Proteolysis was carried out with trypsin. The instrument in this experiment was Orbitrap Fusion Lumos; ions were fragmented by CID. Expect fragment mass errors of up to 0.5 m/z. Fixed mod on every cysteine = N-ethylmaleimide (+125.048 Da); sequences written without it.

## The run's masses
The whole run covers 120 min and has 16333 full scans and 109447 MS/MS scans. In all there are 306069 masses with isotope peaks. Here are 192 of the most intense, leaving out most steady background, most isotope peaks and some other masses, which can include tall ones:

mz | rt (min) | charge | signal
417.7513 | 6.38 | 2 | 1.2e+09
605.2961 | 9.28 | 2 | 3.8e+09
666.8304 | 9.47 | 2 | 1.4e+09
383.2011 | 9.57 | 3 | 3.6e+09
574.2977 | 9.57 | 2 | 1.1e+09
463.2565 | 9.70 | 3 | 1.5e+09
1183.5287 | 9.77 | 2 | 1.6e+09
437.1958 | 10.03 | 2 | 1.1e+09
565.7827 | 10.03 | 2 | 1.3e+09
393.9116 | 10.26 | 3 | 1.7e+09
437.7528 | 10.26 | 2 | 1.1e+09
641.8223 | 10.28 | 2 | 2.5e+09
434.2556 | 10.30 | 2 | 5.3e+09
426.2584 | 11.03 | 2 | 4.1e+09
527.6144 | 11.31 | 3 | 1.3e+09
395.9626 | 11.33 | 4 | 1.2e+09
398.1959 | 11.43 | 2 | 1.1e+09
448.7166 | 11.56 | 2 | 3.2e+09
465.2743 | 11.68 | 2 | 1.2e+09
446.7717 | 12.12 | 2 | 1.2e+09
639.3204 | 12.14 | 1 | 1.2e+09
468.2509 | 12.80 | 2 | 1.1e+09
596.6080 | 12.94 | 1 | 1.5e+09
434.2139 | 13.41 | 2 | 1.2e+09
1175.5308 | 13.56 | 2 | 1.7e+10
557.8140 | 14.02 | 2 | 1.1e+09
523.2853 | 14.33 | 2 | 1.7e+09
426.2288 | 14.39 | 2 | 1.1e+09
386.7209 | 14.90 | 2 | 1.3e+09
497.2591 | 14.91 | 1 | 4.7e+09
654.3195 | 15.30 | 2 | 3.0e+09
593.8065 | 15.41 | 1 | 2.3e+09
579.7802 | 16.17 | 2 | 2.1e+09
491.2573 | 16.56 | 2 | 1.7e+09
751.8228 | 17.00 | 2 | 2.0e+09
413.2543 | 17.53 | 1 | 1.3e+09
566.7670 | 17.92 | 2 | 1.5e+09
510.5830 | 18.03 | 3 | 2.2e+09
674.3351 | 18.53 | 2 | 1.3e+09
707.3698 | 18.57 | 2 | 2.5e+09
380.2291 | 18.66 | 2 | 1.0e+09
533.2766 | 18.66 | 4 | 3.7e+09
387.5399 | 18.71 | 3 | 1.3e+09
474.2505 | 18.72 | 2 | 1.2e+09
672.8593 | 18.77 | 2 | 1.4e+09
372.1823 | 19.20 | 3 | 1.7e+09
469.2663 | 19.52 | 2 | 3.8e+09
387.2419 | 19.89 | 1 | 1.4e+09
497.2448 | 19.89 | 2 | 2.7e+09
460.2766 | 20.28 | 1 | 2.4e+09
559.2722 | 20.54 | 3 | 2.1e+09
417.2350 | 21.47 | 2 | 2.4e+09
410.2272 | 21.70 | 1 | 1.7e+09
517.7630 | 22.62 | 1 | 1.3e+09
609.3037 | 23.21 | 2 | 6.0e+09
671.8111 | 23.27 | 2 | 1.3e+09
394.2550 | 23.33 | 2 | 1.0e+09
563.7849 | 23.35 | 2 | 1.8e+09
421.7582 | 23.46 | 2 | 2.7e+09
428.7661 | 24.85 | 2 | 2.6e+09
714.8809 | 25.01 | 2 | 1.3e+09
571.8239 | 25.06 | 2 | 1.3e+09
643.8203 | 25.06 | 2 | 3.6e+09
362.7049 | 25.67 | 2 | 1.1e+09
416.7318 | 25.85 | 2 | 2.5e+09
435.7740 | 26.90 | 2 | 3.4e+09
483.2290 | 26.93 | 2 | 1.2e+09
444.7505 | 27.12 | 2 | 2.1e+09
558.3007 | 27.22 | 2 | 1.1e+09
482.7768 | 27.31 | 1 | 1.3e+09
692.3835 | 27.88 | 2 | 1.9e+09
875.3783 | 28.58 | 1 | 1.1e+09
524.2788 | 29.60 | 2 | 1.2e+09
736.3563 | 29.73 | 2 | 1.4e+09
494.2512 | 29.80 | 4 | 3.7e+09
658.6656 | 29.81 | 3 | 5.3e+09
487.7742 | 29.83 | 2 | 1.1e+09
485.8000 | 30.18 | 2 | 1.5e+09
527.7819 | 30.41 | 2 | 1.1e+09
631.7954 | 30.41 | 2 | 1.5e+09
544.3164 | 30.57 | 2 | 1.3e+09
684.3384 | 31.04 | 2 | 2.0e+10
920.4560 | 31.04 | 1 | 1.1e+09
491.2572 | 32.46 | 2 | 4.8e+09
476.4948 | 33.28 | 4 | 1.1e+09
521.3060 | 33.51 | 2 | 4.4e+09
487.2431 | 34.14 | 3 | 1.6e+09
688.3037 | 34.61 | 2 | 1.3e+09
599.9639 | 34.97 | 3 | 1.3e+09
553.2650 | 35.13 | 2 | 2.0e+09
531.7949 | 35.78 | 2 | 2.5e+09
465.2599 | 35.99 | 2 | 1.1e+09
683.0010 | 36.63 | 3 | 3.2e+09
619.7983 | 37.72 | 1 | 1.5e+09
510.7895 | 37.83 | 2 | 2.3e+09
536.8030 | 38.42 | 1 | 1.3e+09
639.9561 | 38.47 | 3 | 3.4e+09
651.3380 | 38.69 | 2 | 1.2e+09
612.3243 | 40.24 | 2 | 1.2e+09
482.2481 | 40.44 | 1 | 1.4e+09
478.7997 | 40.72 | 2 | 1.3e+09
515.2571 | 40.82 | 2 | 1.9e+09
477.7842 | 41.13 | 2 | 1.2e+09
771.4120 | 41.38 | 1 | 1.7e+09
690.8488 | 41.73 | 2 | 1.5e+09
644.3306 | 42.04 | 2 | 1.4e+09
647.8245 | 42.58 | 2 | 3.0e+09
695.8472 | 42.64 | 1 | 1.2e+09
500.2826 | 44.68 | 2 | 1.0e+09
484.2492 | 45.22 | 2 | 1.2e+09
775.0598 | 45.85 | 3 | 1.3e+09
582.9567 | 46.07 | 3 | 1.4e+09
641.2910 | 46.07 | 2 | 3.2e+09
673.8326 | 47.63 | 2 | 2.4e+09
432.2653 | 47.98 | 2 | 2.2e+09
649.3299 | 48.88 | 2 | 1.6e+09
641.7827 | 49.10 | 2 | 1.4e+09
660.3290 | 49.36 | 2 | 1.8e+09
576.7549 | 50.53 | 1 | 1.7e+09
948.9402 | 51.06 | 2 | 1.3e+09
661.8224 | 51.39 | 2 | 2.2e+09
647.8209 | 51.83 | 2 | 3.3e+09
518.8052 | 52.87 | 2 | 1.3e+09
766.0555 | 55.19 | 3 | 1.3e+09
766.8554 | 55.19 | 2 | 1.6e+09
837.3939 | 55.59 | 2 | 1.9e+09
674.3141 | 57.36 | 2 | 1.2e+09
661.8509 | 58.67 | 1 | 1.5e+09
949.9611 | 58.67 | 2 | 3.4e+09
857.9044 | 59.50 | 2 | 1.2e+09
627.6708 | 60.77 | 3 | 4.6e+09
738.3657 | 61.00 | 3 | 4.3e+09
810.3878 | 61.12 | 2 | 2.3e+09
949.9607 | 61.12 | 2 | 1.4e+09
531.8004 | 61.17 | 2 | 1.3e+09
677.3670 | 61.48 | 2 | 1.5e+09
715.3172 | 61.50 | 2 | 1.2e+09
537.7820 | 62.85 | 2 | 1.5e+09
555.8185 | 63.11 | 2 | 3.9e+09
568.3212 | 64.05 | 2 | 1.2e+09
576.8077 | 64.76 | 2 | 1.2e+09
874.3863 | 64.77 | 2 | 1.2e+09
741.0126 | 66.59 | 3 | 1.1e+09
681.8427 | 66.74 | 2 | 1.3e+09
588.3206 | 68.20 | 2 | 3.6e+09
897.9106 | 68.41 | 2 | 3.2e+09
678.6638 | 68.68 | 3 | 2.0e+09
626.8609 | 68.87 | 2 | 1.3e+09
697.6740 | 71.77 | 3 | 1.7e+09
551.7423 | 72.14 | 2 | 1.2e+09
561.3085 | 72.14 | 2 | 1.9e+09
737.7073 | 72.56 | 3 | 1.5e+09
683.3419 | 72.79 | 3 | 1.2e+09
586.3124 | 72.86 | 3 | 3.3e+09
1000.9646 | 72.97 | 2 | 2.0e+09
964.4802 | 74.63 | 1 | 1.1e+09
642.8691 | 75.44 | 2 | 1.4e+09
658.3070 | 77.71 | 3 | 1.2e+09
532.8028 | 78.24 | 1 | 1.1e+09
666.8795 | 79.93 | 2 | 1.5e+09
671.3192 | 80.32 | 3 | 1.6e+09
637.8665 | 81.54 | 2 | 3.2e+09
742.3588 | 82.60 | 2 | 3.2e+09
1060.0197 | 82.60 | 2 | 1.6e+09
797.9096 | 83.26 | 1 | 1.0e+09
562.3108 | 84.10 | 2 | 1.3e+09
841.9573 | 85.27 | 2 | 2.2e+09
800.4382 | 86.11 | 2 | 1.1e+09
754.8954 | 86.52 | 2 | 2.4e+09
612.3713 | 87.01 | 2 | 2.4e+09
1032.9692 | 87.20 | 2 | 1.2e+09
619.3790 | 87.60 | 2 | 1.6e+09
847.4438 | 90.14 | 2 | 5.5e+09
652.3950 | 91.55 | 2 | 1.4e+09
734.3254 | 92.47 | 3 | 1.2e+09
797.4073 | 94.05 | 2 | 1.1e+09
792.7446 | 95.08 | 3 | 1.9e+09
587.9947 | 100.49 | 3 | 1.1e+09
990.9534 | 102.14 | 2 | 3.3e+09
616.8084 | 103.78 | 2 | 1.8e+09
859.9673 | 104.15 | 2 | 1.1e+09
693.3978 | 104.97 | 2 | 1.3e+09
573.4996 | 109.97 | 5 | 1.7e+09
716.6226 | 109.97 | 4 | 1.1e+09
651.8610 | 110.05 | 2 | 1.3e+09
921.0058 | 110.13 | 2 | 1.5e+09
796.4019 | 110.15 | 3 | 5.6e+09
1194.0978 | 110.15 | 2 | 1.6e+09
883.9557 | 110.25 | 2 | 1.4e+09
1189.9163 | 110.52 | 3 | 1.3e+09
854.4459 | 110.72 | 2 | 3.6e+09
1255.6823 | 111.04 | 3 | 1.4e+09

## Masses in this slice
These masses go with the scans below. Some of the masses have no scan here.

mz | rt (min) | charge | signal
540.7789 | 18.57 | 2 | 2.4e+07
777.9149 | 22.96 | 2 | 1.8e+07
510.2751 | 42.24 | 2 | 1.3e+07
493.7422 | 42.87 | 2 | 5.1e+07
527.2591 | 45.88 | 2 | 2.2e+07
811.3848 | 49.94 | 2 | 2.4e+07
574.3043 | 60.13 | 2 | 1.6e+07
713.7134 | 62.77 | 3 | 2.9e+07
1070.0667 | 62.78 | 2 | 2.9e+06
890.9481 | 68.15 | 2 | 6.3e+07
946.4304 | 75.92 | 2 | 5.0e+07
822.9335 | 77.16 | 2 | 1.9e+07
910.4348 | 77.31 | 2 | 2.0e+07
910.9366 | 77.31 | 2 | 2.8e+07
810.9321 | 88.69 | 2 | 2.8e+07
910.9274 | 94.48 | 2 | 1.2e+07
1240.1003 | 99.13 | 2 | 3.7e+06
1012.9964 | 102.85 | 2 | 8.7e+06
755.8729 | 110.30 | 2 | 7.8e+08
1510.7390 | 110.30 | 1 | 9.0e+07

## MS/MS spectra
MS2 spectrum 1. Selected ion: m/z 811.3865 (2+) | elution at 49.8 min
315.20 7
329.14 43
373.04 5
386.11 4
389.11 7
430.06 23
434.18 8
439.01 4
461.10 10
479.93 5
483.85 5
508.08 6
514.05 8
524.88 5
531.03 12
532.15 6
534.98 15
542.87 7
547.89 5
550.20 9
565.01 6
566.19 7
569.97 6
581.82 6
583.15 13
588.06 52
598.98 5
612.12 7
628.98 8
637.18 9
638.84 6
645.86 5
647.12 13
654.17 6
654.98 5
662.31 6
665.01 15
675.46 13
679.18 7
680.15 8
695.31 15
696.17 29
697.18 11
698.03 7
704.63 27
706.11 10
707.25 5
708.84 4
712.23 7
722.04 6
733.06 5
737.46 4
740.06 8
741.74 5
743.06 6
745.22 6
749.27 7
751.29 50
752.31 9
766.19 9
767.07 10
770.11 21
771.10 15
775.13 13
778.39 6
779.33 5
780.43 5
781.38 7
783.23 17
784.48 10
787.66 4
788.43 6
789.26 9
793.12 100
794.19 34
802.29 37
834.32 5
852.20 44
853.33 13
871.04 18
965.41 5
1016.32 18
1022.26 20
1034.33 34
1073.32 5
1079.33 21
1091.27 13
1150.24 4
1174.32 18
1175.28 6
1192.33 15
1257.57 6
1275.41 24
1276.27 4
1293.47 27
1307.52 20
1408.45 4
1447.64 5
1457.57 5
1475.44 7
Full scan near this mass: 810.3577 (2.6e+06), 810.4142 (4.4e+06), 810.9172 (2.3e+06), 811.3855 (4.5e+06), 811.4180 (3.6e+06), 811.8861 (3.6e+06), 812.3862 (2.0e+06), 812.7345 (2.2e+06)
Peak identities: y3 329.14; y4 430.06; y5-NH3 514.05; b5-H2O 524.88; y5 531.03; y6 588.06; a7 628.98; y12++ 654.17; y13++ 704.63; y7 751.29; y7 iso1 752.31; b8 770.11; precursor-H2O++ 802.29; y8-H2O 834.32; y8 852.20; y8 iso1 853.33; b9 871.04; y9 965.41; b10-H2O 1016.32; y10 1022.26; b10 1034.33; b11-H2O 1073.32; y11 1079.33; b11 1091.27; b12-H2O 1174.32; b12-H2O iso1 1175.28; b12 1192.33; b13-H2O 1275.41; b13-H2O iso1 1276.27; b13 1293.47; y12 1307.52; y13 1408.45; b15 1447.64
Candidate: GGVTCGGLTYGTTPGR - very strong

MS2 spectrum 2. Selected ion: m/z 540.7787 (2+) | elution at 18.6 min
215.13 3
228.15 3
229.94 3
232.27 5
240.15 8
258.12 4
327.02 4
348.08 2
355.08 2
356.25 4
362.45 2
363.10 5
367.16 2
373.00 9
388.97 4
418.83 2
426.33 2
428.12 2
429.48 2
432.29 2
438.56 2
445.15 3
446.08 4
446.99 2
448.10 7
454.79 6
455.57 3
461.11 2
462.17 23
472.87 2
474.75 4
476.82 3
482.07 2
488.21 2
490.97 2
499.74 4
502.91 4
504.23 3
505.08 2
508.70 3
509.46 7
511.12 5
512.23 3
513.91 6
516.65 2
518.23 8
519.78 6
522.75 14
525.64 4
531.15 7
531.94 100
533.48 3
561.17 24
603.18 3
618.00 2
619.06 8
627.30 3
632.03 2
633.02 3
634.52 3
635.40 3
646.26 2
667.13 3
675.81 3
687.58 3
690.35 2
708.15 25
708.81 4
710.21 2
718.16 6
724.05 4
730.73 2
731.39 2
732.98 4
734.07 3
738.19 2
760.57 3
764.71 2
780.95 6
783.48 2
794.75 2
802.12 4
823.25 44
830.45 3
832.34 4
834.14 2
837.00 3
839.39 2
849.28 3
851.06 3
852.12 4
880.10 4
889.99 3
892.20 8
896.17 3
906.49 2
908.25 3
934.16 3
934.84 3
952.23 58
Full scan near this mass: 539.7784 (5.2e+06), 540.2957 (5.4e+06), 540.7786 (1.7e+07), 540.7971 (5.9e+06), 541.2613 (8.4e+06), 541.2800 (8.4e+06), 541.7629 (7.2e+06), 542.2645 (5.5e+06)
Peak identities: a2 229.94; b2 258.12; y3 363.10; b3 373.00; y4 462.17; precursor-H2O++ 531.94; y5 561.17; b5 619.06; y6 708.15; b6 718.16; y7 823.25; b7 849.28; y8 952.23
Candidate: KEDFVVMGR - very strong

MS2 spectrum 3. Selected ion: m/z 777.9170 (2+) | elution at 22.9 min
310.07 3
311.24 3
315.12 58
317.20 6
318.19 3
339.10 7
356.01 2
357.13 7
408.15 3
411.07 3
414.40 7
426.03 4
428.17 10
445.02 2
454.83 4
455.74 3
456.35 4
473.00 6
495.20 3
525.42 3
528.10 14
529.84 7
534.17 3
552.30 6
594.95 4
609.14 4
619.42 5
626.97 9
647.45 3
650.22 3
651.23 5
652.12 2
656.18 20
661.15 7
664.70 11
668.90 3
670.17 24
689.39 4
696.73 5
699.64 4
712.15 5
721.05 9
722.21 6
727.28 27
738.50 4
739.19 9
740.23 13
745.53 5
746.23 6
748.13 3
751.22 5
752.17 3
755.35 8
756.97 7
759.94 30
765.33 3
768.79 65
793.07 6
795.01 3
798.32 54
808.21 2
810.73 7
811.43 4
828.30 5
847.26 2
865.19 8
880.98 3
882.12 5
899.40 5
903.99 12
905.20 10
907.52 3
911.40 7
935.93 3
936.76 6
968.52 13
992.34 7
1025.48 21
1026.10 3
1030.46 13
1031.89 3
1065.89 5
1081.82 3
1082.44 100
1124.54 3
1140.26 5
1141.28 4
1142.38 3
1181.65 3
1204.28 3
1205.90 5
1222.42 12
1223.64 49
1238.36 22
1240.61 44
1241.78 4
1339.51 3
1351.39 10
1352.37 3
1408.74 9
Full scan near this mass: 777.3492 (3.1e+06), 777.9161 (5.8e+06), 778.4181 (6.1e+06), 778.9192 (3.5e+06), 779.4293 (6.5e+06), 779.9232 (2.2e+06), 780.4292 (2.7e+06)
Peak identities: y3 315.12; b4-H2O 356.01; b4-NH3 357.13; b5 473.00; y5 528.10; b8-NH3 626.97; y6 656.18; y15++ 670.17; y7 727.28; b9-H2O 739.19; b9-NH3 740.23; precursor-H2O++ 768.79; y8 798.32; b10 828.30; b11 899.40; y9 911.40; y10 968.52; y11 1025.48; y12 1082.44; y13 1181.65; b14-H2O 1222.42; y14 1238.36; b14 1240.61; b14 iso1 1241.78; b16 1408.74
Candidate: QSTGVGGGIAAQNVPAK - very strong

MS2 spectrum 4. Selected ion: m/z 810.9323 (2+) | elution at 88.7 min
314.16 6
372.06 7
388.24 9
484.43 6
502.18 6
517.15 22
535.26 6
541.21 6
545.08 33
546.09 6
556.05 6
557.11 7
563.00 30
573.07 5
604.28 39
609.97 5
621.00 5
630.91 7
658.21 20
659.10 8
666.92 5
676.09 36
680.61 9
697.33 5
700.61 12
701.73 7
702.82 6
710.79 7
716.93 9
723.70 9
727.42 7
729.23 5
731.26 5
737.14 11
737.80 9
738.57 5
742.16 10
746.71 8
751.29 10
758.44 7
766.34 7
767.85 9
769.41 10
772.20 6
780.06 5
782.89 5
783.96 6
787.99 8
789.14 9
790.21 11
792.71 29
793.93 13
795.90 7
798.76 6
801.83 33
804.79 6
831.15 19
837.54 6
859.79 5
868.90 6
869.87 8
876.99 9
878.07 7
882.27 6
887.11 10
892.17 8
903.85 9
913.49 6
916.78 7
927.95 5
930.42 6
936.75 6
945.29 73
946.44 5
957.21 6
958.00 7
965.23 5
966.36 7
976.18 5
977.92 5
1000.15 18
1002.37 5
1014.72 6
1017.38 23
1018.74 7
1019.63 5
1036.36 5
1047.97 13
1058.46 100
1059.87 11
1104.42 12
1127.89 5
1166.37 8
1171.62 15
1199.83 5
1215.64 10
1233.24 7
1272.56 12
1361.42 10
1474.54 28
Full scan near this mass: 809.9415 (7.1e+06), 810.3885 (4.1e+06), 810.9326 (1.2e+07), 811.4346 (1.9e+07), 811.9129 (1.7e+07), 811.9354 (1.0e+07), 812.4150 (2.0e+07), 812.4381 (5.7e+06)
Peak identities: y3 388.24; y4 517.15; a5 535.26; b5-H2O 545.08; b5 563.00; y5 604.28; b6-H2O 658.21; b6 676.09; b7-H2O 772.20; b7 790.21; precursor-H2O++ 801.83; y7 831.15; y8 945.29; y8 iso1 946.44; b9 1017.38; y9 1058.46; b10 1104.42; y10 1171.62; y11 1272.56; b12 1361.42; b13 1474.54
Candidate: GYQTLINNLSEQLK - very strong

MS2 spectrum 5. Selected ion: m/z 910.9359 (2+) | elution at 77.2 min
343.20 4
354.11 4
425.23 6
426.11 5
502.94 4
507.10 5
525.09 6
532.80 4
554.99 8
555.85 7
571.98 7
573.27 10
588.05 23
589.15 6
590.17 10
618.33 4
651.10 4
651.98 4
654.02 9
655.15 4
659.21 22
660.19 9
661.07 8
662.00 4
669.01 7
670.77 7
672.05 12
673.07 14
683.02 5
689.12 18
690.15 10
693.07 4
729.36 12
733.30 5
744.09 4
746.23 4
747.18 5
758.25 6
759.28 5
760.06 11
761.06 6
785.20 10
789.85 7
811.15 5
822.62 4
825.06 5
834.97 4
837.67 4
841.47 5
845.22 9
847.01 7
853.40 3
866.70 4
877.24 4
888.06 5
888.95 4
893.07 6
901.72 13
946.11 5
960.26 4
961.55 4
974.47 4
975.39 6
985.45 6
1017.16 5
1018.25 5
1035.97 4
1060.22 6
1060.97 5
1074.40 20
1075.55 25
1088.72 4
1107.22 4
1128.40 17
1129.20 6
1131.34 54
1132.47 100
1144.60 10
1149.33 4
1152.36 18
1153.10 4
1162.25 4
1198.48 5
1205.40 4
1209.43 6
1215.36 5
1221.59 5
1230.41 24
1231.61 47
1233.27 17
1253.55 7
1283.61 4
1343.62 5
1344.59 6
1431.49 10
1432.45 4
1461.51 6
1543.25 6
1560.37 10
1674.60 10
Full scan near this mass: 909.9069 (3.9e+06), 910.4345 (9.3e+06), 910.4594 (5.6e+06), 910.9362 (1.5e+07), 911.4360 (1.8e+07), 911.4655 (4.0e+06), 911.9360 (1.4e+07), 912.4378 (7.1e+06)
Peak identities: b6-NH3 573.27; y4 588.05; y4 iso1 589.15; b6 590.17; y5 659.21; y5 iso1 660.19; b7-NH3 or y13++ 672.05; b7 689.12; b7 iso1 690.15; b8 746.23; y6 758.25; b9-H2O 785.20; y7 845.22; y8 960.26; b11 975.39; y10 1074.40; y11 1131.34; b14-NH3 1215.36; y12 1230.41; y13 1343.62
Candidate: NGAFSLVGGGDSVACVNK via the M+1 peak - strong

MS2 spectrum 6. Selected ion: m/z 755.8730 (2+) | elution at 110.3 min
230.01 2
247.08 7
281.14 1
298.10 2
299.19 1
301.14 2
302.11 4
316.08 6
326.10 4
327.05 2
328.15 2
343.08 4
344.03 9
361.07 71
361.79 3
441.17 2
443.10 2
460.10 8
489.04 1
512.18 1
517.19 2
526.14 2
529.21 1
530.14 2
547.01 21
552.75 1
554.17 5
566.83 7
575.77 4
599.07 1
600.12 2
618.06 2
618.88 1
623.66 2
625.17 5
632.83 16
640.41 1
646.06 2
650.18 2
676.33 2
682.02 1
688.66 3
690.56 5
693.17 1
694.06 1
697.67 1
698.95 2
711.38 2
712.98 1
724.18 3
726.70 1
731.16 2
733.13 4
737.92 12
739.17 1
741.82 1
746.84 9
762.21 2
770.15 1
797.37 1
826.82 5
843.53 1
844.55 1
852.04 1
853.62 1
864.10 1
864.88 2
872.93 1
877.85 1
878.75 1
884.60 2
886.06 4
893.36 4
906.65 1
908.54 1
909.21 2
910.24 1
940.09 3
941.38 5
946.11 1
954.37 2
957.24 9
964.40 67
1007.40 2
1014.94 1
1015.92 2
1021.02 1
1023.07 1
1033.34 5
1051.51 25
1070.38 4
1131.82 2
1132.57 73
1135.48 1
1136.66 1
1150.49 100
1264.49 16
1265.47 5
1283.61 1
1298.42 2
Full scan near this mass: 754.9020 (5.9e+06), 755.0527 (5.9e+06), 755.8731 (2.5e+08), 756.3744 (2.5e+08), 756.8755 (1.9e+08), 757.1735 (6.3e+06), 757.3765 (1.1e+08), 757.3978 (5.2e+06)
Peak identities: y1 247.08; y2-H2O 343.08; y2-NH3 344.03; y2 361.07; b4 441.17; y3 460.10; y4 547.01; b5 554.17; y5 618.06; y5 iso1 618.88; b6 625.17; b12++ 632.83; precursor-H2O++ 746.84; y7 886.06; b8 893.36; y8-NH3 940.09; y8 957.24; b9 964.40; b10-H2O 1033.34; b10 1051.51; y9 1070.38; b11-H2O 1132.57; b11 1150.49; b12 1264.49; b12 iso1 1265.47; y11 1298.42
Candidate: VLDLIAHMASVNC - very strong

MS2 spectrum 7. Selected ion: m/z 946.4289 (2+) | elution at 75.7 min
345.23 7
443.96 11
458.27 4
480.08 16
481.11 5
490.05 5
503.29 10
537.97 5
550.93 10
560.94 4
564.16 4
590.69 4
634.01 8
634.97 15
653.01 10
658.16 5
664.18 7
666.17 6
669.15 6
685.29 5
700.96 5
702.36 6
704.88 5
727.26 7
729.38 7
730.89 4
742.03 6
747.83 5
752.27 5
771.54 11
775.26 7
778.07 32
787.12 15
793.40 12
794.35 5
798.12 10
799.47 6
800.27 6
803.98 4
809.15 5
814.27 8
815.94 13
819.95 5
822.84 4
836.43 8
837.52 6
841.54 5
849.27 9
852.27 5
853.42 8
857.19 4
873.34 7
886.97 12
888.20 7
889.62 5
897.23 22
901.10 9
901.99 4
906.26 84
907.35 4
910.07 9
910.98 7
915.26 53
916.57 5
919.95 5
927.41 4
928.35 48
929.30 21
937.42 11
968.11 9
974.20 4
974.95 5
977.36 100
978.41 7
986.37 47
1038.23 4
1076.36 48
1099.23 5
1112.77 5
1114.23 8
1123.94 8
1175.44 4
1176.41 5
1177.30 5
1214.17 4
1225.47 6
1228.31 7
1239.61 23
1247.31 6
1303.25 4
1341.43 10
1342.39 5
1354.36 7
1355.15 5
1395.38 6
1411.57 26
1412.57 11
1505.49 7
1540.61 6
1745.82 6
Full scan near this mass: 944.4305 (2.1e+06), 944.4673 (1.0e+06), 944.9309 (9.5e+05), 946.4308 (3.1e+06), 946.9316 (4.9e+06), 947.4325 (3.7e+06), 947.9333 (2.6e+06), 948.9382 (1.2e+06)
Peak identities: no assignments
Candidate: unidentified

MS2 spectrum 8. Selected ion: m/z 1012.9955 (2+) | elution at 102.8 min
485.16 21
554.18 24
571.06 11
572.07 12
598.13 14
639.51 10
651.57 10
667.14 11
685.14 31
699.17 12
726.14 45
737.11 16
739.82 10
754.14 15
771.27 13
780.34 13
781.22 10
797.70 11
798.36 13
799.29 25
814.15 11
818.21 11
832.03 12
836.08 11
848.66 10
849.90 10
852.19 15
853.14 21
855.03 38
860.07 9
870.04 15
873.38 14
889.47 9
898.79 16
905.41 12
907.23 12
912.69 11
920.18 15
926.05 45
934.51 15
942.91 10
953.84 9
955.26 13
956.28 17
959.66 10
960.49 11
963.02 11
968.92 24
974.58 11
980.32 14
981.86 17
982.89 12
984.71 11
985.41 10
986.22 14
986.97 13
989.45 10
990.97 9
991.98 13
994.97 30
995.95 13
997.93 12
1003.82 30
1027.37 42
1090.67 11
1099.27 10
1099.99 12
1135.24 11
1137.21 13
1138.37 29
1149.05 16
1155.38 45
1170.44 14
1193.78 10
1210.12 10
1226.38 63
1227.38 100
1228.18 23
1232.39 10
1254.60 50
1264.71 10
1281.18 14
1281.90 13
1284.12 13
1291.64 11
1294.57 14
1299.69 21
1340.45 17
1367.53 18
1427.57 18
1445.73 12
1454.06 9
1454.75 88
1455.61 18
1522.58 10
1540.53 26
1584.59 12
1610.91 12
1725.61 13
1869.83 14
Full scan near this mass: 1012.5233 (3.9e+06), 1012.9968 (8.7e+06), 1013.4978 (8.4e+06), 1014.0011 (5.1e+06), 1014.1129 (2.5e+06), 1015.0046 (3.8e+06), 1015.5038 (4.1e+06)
Peak identities: y4 485.16; b6-NH3 554.18; b6 571.06; y5 598.13; y7 726.14; b8-NH3 754.14; b8 771.27; b9-H2O 852.19; b9-NH3 853.14; y8 855.03; y9 926.05; b10-H2O 980.32; precursor-H2O++ 1003.82; y10 1027.37; b11 1099.27; y11-NH3 1138.37; y11 1155.38; b12 1170.44; y12 1254.60; y13 1367.53; b15 1427.57; y14 1454.75; y14 iso1 1455.61; b16-H2O 1522.58; b16 1540.53; y17 1725.61; b19 1869.83
Candidate: NANDGVSLVQTAEGALTEVH - very strong

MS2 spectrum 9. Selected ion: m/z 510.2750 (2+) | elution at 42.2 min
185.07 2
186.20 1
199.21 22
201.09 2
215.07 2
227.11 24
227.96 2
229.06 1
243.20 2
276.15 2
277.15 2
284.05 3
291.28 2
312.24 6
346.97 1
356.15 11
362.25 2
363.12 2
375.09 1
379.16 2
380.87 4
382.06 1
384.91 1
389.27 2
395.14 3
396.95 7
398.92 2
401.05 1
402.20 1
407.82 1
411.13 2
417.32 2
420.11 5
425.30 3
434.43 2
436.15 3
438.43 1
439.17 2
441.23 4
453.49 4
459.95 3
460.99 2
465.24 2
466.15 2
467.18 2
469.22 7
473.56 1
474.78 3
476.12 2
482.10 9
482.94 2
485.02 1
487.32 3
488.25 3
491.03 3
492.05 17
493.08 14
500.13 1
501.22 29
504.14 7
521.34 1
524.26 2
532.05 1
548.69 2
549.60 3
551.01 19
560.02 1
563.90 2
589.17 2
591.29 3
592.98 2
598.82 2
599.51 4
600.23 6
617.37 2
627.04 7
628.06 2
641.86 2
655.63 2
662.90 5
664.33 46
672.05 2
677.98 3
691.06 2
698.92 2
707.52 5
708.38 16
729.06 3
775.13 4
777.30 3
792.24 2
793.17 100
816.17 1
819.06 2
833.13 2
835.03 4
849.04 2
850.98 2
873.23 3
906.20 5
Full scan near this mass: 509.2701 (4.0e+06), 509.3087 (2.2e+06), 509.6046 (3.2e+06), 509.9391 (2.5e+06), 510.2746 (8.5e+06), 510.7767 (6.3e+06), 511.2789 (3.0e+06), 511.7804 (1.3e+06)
Peak identities: a2 199.21; b2 227.11; b3 356.15; y4 420.11; a4 441.23; b4 469.22; precursor-H2O++ 501.22; y5 551.01; b5 600.23; y6 664.33; y7 793.17
Candidate: LLEIMEGSK - very strong

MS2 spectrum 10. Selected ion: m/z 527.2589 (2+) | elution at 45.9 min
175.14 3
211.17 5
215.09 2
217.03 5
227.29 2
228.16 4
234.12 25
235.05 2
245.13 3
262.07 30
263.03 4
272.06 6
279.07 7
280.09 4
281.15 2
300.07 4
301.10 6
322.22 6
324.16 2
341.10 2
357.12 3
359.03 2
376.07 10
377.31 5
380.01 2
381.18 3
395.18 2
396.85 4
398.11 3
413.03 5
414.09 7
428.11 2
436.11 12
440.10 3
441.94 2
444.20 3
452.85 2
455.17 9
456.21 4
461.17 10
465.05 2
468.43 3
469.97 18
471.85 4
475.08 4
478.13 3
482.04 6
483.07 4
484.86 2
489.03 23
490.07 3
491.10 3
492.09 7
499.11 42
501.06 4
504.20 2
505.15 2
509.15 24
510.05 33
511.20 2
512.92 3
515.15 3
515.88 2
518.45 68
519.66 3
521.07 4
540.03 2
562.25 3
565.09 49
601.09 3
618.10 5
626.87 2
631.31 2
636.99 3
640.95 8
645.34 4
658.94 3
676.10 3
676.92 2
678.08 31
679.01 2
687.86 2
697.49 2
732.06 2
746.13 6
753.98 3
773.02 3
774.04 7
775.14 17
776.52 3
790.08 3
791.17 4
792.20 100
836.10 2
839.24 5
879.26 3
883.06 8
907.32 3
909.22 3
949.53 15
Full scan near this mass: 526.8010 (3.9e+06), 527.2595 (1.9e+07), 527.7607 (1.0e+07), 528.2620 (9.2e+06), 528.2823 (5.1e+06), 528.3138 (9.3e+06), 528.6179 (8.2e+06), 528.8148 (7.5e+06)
Peak identities: a2 234.12; b2 262.07; b3-NH3 359.03; b3 376.07; y3 436.11; y7-H2O++ or a4 461.17; y7++ 469.97; b4 489.03; b4 iso1 490.07; precursor-H2O++ 518.45; y4 565.09; b5-NH3 601.09; b5 618.10; y5 678.08; y5 iso1 679.01; y6-NH3 775.14; y6 792.20; b7 879.26
Candidate: NFNIENFR - very strong

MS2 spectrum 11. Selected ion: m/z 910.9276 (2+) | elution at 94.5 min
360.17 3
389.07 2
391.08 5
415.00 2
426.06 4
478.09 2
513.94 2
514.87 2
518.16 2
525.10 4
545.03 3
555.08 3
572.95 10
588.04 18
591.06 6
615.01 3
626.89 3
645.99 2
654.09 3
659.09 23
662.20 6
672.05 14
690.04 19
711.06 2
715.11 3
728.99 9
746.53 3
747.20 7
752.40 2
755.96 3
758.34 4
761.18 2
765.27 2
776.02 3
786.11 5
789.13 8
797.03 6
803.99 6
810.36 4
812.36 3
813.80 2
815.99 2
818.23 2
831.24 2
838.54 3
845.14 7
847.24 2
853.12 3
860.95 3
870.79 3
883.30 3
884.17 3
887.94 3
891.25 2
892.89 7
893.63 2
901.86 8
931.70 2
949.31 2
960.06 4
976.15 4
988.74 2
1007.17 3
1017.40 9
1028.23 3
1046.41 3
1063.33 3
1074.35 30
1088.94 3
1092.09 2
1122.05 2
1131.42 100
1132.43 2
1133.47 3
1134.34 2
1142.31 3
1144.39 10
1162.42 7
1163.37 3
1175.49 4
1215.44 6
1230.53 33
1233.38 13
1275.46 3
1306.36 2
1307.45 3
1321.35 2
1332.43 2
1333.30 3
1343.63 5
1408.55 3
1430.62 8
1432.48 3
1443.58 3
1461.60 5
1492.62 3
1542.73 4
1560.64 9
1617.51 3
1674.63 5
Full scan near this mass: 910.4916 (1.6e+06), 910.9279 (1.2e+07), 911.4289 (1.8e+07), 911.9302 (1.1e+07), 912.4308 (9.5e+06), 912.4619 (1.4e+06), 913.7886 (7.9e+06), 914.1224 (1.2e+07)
Peak identities: y3 360.17; b4 391.08; b5 478.09; b6-H2O 572.95; y4 588.04; b6 591.06; y5 659.09; a7 662.20; b7-H2O or y13++ 672.05; b7 690.04; b8-H2O 728.99; b8 747.20; y6 758.34; y7 845.14; b11 976.15; y9 1017.40; b12 1063.33; y10 1074.35; y11 1131.42; y11 iso1 1132.43; b13-H2O 1144.39; b13 1162.42; b13 iso1 1163.37; b14-H2O 1215.44; y12 1230.53; b14 1233.38; y13 1343.63; y14 1430.62; b15-H2O 1443.58; b15 1461.60; b16 1560.64; b17 1674.63
Candidate: N(deam)GAFSLVGGGDSVACVNK - very strong

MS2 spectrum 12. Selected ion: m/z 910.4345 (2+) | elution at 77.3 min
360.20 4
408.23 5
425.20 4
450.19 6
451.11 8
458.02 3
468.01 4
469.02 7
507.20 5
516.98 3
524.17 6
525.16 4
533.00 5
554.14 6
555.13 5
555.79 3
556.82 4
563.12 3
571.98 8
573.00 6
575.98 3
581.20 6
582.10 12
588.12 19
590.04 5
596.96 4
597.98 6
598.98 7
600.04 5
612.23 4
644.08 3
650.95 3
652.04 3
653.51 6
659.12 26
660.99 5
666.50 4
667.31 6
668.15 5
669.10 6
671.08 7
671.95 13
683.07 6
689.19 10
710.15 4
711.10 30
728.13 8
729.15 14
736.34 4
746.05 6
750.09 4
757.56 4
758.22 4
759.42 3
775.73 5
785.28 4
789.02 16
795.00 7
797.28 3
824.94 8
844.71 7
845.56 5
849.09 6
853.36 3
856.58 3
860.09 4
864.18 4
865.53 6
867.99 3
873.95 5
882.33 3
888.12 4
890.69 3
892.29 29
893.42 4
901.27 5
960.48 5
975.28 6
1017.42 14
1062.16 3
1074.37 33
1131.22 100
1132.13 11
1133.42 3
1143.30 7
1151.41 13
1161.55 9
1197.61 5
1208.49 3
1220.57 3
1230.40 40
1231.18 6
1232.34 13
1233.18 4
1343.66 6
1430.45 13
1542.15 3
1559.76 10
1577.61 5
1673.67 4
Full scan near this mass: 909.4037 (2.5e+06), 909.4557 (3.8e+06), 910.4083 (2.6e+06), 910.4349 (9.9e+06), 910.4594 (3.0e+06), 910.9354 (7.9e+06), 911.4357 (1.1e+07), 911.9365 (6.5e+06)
Relative to scan 11, this peptide measures about 0.99 Da lighter. Recurring here: that scan's y4, y5, y6, y9, y10, y11, y12 and y14.
Peak identities: y3 360.20; b6-H2O 571.98; y4 588.12; b6 590.04; y5 659.12; b7-H2O 671.08; b7-NH3 or y13++ 671.95; b7 689.19; b8-H2O 728.13; b8-NH3 729.15; y6 758.22; b9-H2O 785.28; y16++ 824.94; y8 960.48; b11 975.28; y9 1017.42; y10 1074.37; y11 1131.22; y11 iso1 1132.13; b13-H2O 1143.30; b13 1161.55; y12 1230.40; b14 1232.34; b14 iso1 1233.18; y14 1430.45; b16 1559.76; y15 1577.61; b17 1673.67
Candidate: NGAFSLVGGGDSVACVNK - very strong

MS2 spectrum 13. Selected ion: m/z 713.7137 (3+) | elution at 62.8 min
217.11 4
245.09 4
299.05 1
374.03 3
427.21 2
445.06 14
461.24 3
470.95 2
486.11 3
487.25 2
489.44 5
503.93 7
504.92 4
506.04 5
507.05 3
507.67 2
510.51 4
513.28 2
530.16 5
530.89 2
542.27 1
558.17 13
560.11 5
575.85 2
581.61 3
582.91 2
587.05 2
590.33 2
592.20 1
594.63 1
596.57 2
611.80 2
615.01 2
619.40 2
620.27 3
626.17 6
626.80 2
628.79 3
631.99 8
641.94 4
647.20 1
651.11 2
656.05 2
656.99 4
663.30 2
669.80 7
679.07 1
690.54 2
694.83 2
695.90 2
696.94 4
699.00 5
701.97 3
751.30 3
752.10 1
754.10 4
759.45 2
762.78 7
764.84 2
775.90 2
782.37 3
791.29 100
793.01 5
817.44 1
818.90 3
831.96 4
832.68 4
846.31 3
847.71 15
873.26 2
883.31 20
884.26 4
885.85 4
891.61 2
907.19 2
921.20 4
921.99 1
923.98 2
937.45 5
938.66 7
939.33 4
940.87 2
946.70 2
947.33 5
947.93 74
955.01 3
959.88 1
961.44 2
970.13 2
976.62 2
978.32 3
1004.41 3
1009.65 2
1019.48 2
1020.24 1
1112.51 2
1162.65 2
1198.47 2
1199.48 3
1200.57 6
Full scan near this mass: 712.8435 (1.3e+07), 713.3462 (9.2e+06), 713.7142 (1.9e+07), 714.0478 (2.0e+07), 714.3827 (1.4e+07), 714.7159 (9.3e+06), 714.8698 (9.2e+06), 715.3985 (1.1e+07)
Peak identities: a2 217.11; b2 245.09; b4 445.06; b5 558.17; y11++ 641.94; y14++ 791.29; y15++ 847.71; y16++ 883.31; y17++ 947.93; y18++ 1004.41
Candidate: MIEAIGNQYVVARPVYSTK - very strong

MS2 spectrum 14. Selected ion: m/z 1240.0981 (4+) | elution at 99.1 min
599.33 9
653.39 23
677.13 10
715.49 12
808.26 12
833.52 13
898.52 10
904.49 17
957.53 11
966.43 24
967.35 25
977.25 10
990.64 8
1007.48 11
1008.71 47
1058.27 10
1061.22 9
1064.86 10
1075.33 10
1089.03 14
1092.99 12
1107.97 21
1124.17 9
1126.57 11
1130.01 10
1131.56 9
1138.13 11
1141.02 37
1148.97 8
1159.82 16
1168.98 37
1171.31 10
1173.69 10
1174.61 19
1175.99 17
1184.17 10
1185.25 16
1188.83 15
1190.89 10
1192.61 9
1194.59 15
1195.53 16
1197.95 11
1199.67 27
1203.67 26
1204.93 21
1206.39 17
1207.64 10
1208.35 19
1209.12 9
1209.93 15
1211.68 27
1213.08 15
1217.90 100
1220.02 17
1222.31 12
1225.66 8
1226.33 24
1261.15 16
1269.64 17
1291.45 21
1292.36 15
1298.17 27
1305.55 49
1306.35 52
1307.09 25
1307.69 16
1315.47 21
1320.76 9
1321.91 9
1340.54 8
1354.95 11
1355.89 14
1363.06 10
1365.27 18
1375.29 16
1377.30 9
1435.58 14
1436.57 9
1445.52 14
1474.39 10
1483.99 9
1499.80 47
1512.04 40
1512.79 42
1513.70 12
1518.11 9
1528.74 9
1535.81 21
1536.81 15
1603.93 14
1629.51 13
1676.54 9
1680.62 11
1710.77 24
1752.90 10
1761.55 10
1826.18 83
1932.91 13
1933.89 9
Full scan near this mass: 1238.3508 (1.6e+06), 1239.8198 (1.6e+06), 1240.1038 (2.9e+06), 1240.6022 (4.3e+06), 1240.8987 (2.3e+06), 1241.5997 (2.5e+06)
Peak identities: no assignments
Candidate: no peptide assigned

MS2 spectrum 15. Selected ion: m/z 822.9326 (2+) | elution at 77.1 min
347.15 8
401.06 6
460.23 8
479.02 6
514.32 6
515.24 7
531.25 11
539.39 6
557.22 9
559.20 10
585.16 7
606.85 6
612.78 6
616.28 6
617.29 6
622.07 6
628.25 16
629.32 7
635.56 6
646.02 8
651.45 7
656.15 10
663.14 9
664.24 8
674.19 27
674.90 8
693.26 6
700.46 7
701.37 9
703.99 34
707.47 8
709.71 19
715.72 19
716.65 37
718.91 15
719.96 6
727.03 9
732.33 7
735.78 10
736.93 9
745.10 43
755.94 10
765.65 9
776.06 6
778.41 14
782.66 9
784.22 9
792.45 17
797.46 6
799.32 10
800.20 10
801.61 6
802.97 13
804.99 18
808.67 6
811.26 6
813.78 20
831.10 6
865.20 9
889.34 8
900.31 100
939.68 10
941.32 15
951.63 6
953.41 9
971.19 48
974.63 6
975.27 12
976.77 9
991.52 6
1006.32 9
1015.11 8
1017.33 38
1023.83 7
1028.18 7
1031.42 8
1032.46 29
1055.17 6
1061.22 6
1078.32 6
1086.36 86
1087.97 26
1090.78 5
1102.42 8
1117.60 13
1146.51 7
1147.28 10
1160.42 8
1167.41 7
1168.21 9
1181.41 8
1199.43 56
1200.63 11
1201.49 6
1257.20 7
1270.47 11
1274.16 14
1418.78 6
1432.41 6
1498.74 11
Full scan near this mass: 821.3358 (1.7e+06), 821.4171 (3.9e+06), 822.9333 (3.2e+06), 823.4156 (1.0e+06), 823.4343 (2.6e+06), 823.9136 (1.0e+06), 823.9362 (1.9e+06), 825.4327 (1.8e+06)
Peak identities: a4 347.15; a6 531.25; b6 559.20; y7 617.29; b7-H2O 656.15; b7 674.19; y8 703.99; b8-H2O 727.03; b8 745.10; precursor-H2O++ 813.78; y10 900.31; b10 941.32; y11-H2O 953.41; y11 971.19; b11 1028.18; y12 1086.36; y13-H2O 1181.41; y13 1199.43; y13 iso1 1200.63; y14 1270.47; b17 1498.74
Candidate: VGAFALDAPVSGGDLGAK - very strong

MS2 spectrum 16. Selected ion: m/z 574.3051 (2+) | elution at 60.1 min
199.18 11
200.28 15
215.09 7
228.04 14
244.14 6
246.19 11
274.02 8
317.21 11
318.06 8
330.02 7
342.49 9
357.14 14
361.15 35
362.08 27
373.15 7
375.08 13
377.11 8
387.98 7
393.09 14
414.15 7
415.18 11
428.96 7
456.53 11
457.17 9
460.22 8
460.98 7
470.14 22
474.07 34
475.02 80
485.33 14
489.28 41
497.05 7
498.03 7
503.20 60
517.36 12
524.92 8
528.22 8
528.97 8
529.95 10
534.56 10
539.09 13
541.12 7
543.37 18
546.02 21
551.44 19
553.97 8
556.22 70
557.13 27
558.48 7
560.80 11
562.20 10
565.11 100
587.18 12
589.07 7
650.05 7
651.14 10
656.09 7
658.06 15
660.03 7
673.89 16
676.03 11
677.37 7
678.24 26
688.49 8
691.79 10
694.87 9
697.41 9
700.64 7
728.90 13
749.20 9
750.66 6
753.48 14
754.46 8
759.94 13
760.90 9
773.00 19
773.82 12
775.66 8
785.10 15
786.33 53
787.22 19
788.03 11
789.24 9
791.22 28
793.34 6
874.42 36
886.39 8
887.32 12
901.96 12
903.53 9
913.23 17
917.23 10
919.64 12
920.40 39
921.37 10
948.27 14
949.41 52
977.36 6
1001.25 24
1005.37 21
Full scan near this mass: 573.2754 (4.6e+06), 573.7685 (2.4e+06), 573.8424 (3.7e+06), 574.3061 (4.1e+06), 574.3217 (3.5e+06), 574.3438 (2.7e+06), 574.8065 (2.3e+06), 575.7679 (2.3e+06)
Peak identities: y2-H2O 228.04; b3 274.02; y3 361.15; b4 375.08; y4 474.07; y9++ 503.20; precursor-H2O++ 565.11; y5 587.18; b7-H2O 656.09; y6 658.06; y8 874.42; b10 1001.25; y9 1005.37
Candidate: AAMTDALLDVK - very strong

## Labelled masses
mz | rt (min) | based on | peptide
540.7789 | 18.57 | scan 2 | KEDFVVMGR
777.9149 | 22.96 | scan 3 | QSTGVGGGIAAQNVPAK
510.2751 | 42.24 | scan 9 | LLEIMEGSK
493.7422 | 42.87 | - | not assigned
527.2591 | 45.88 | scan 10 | NFNIENFR
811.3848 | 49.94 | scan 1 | GGVTCGGLTYGTTPGR
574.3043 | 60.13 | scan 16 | AAMTDALLDVK
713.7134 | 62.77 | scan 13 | MIEAIGNQYVVARPVYSTK
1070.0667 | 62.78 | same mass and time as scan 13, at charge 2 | MIEAIGNQYVVARPVYSTK
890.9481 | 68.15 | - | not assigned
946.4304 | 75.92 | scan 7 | not assigned
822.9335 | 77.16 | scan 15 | VGAFALDAPVSGGDLGAK
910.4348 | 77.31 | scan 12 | NGAFSLVGGGDSVACVNK
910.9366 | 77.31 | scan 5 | NGAFSLVGGGDSVACVNK via the M+1 peak
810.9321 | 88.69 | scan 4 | GYQTLINNLSEQLK
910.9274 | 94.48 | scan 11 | N(deam)GAFSLVGGGDSVACVNK
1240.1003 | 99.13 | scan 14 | not assigned
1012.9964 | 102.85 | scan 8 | NANDGVSLVQTAEGALTEVH
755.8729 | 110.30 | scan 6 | VLDLIAHMASVNC
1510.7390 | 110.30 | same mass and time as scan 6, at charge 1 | VLDLIAHMASVNC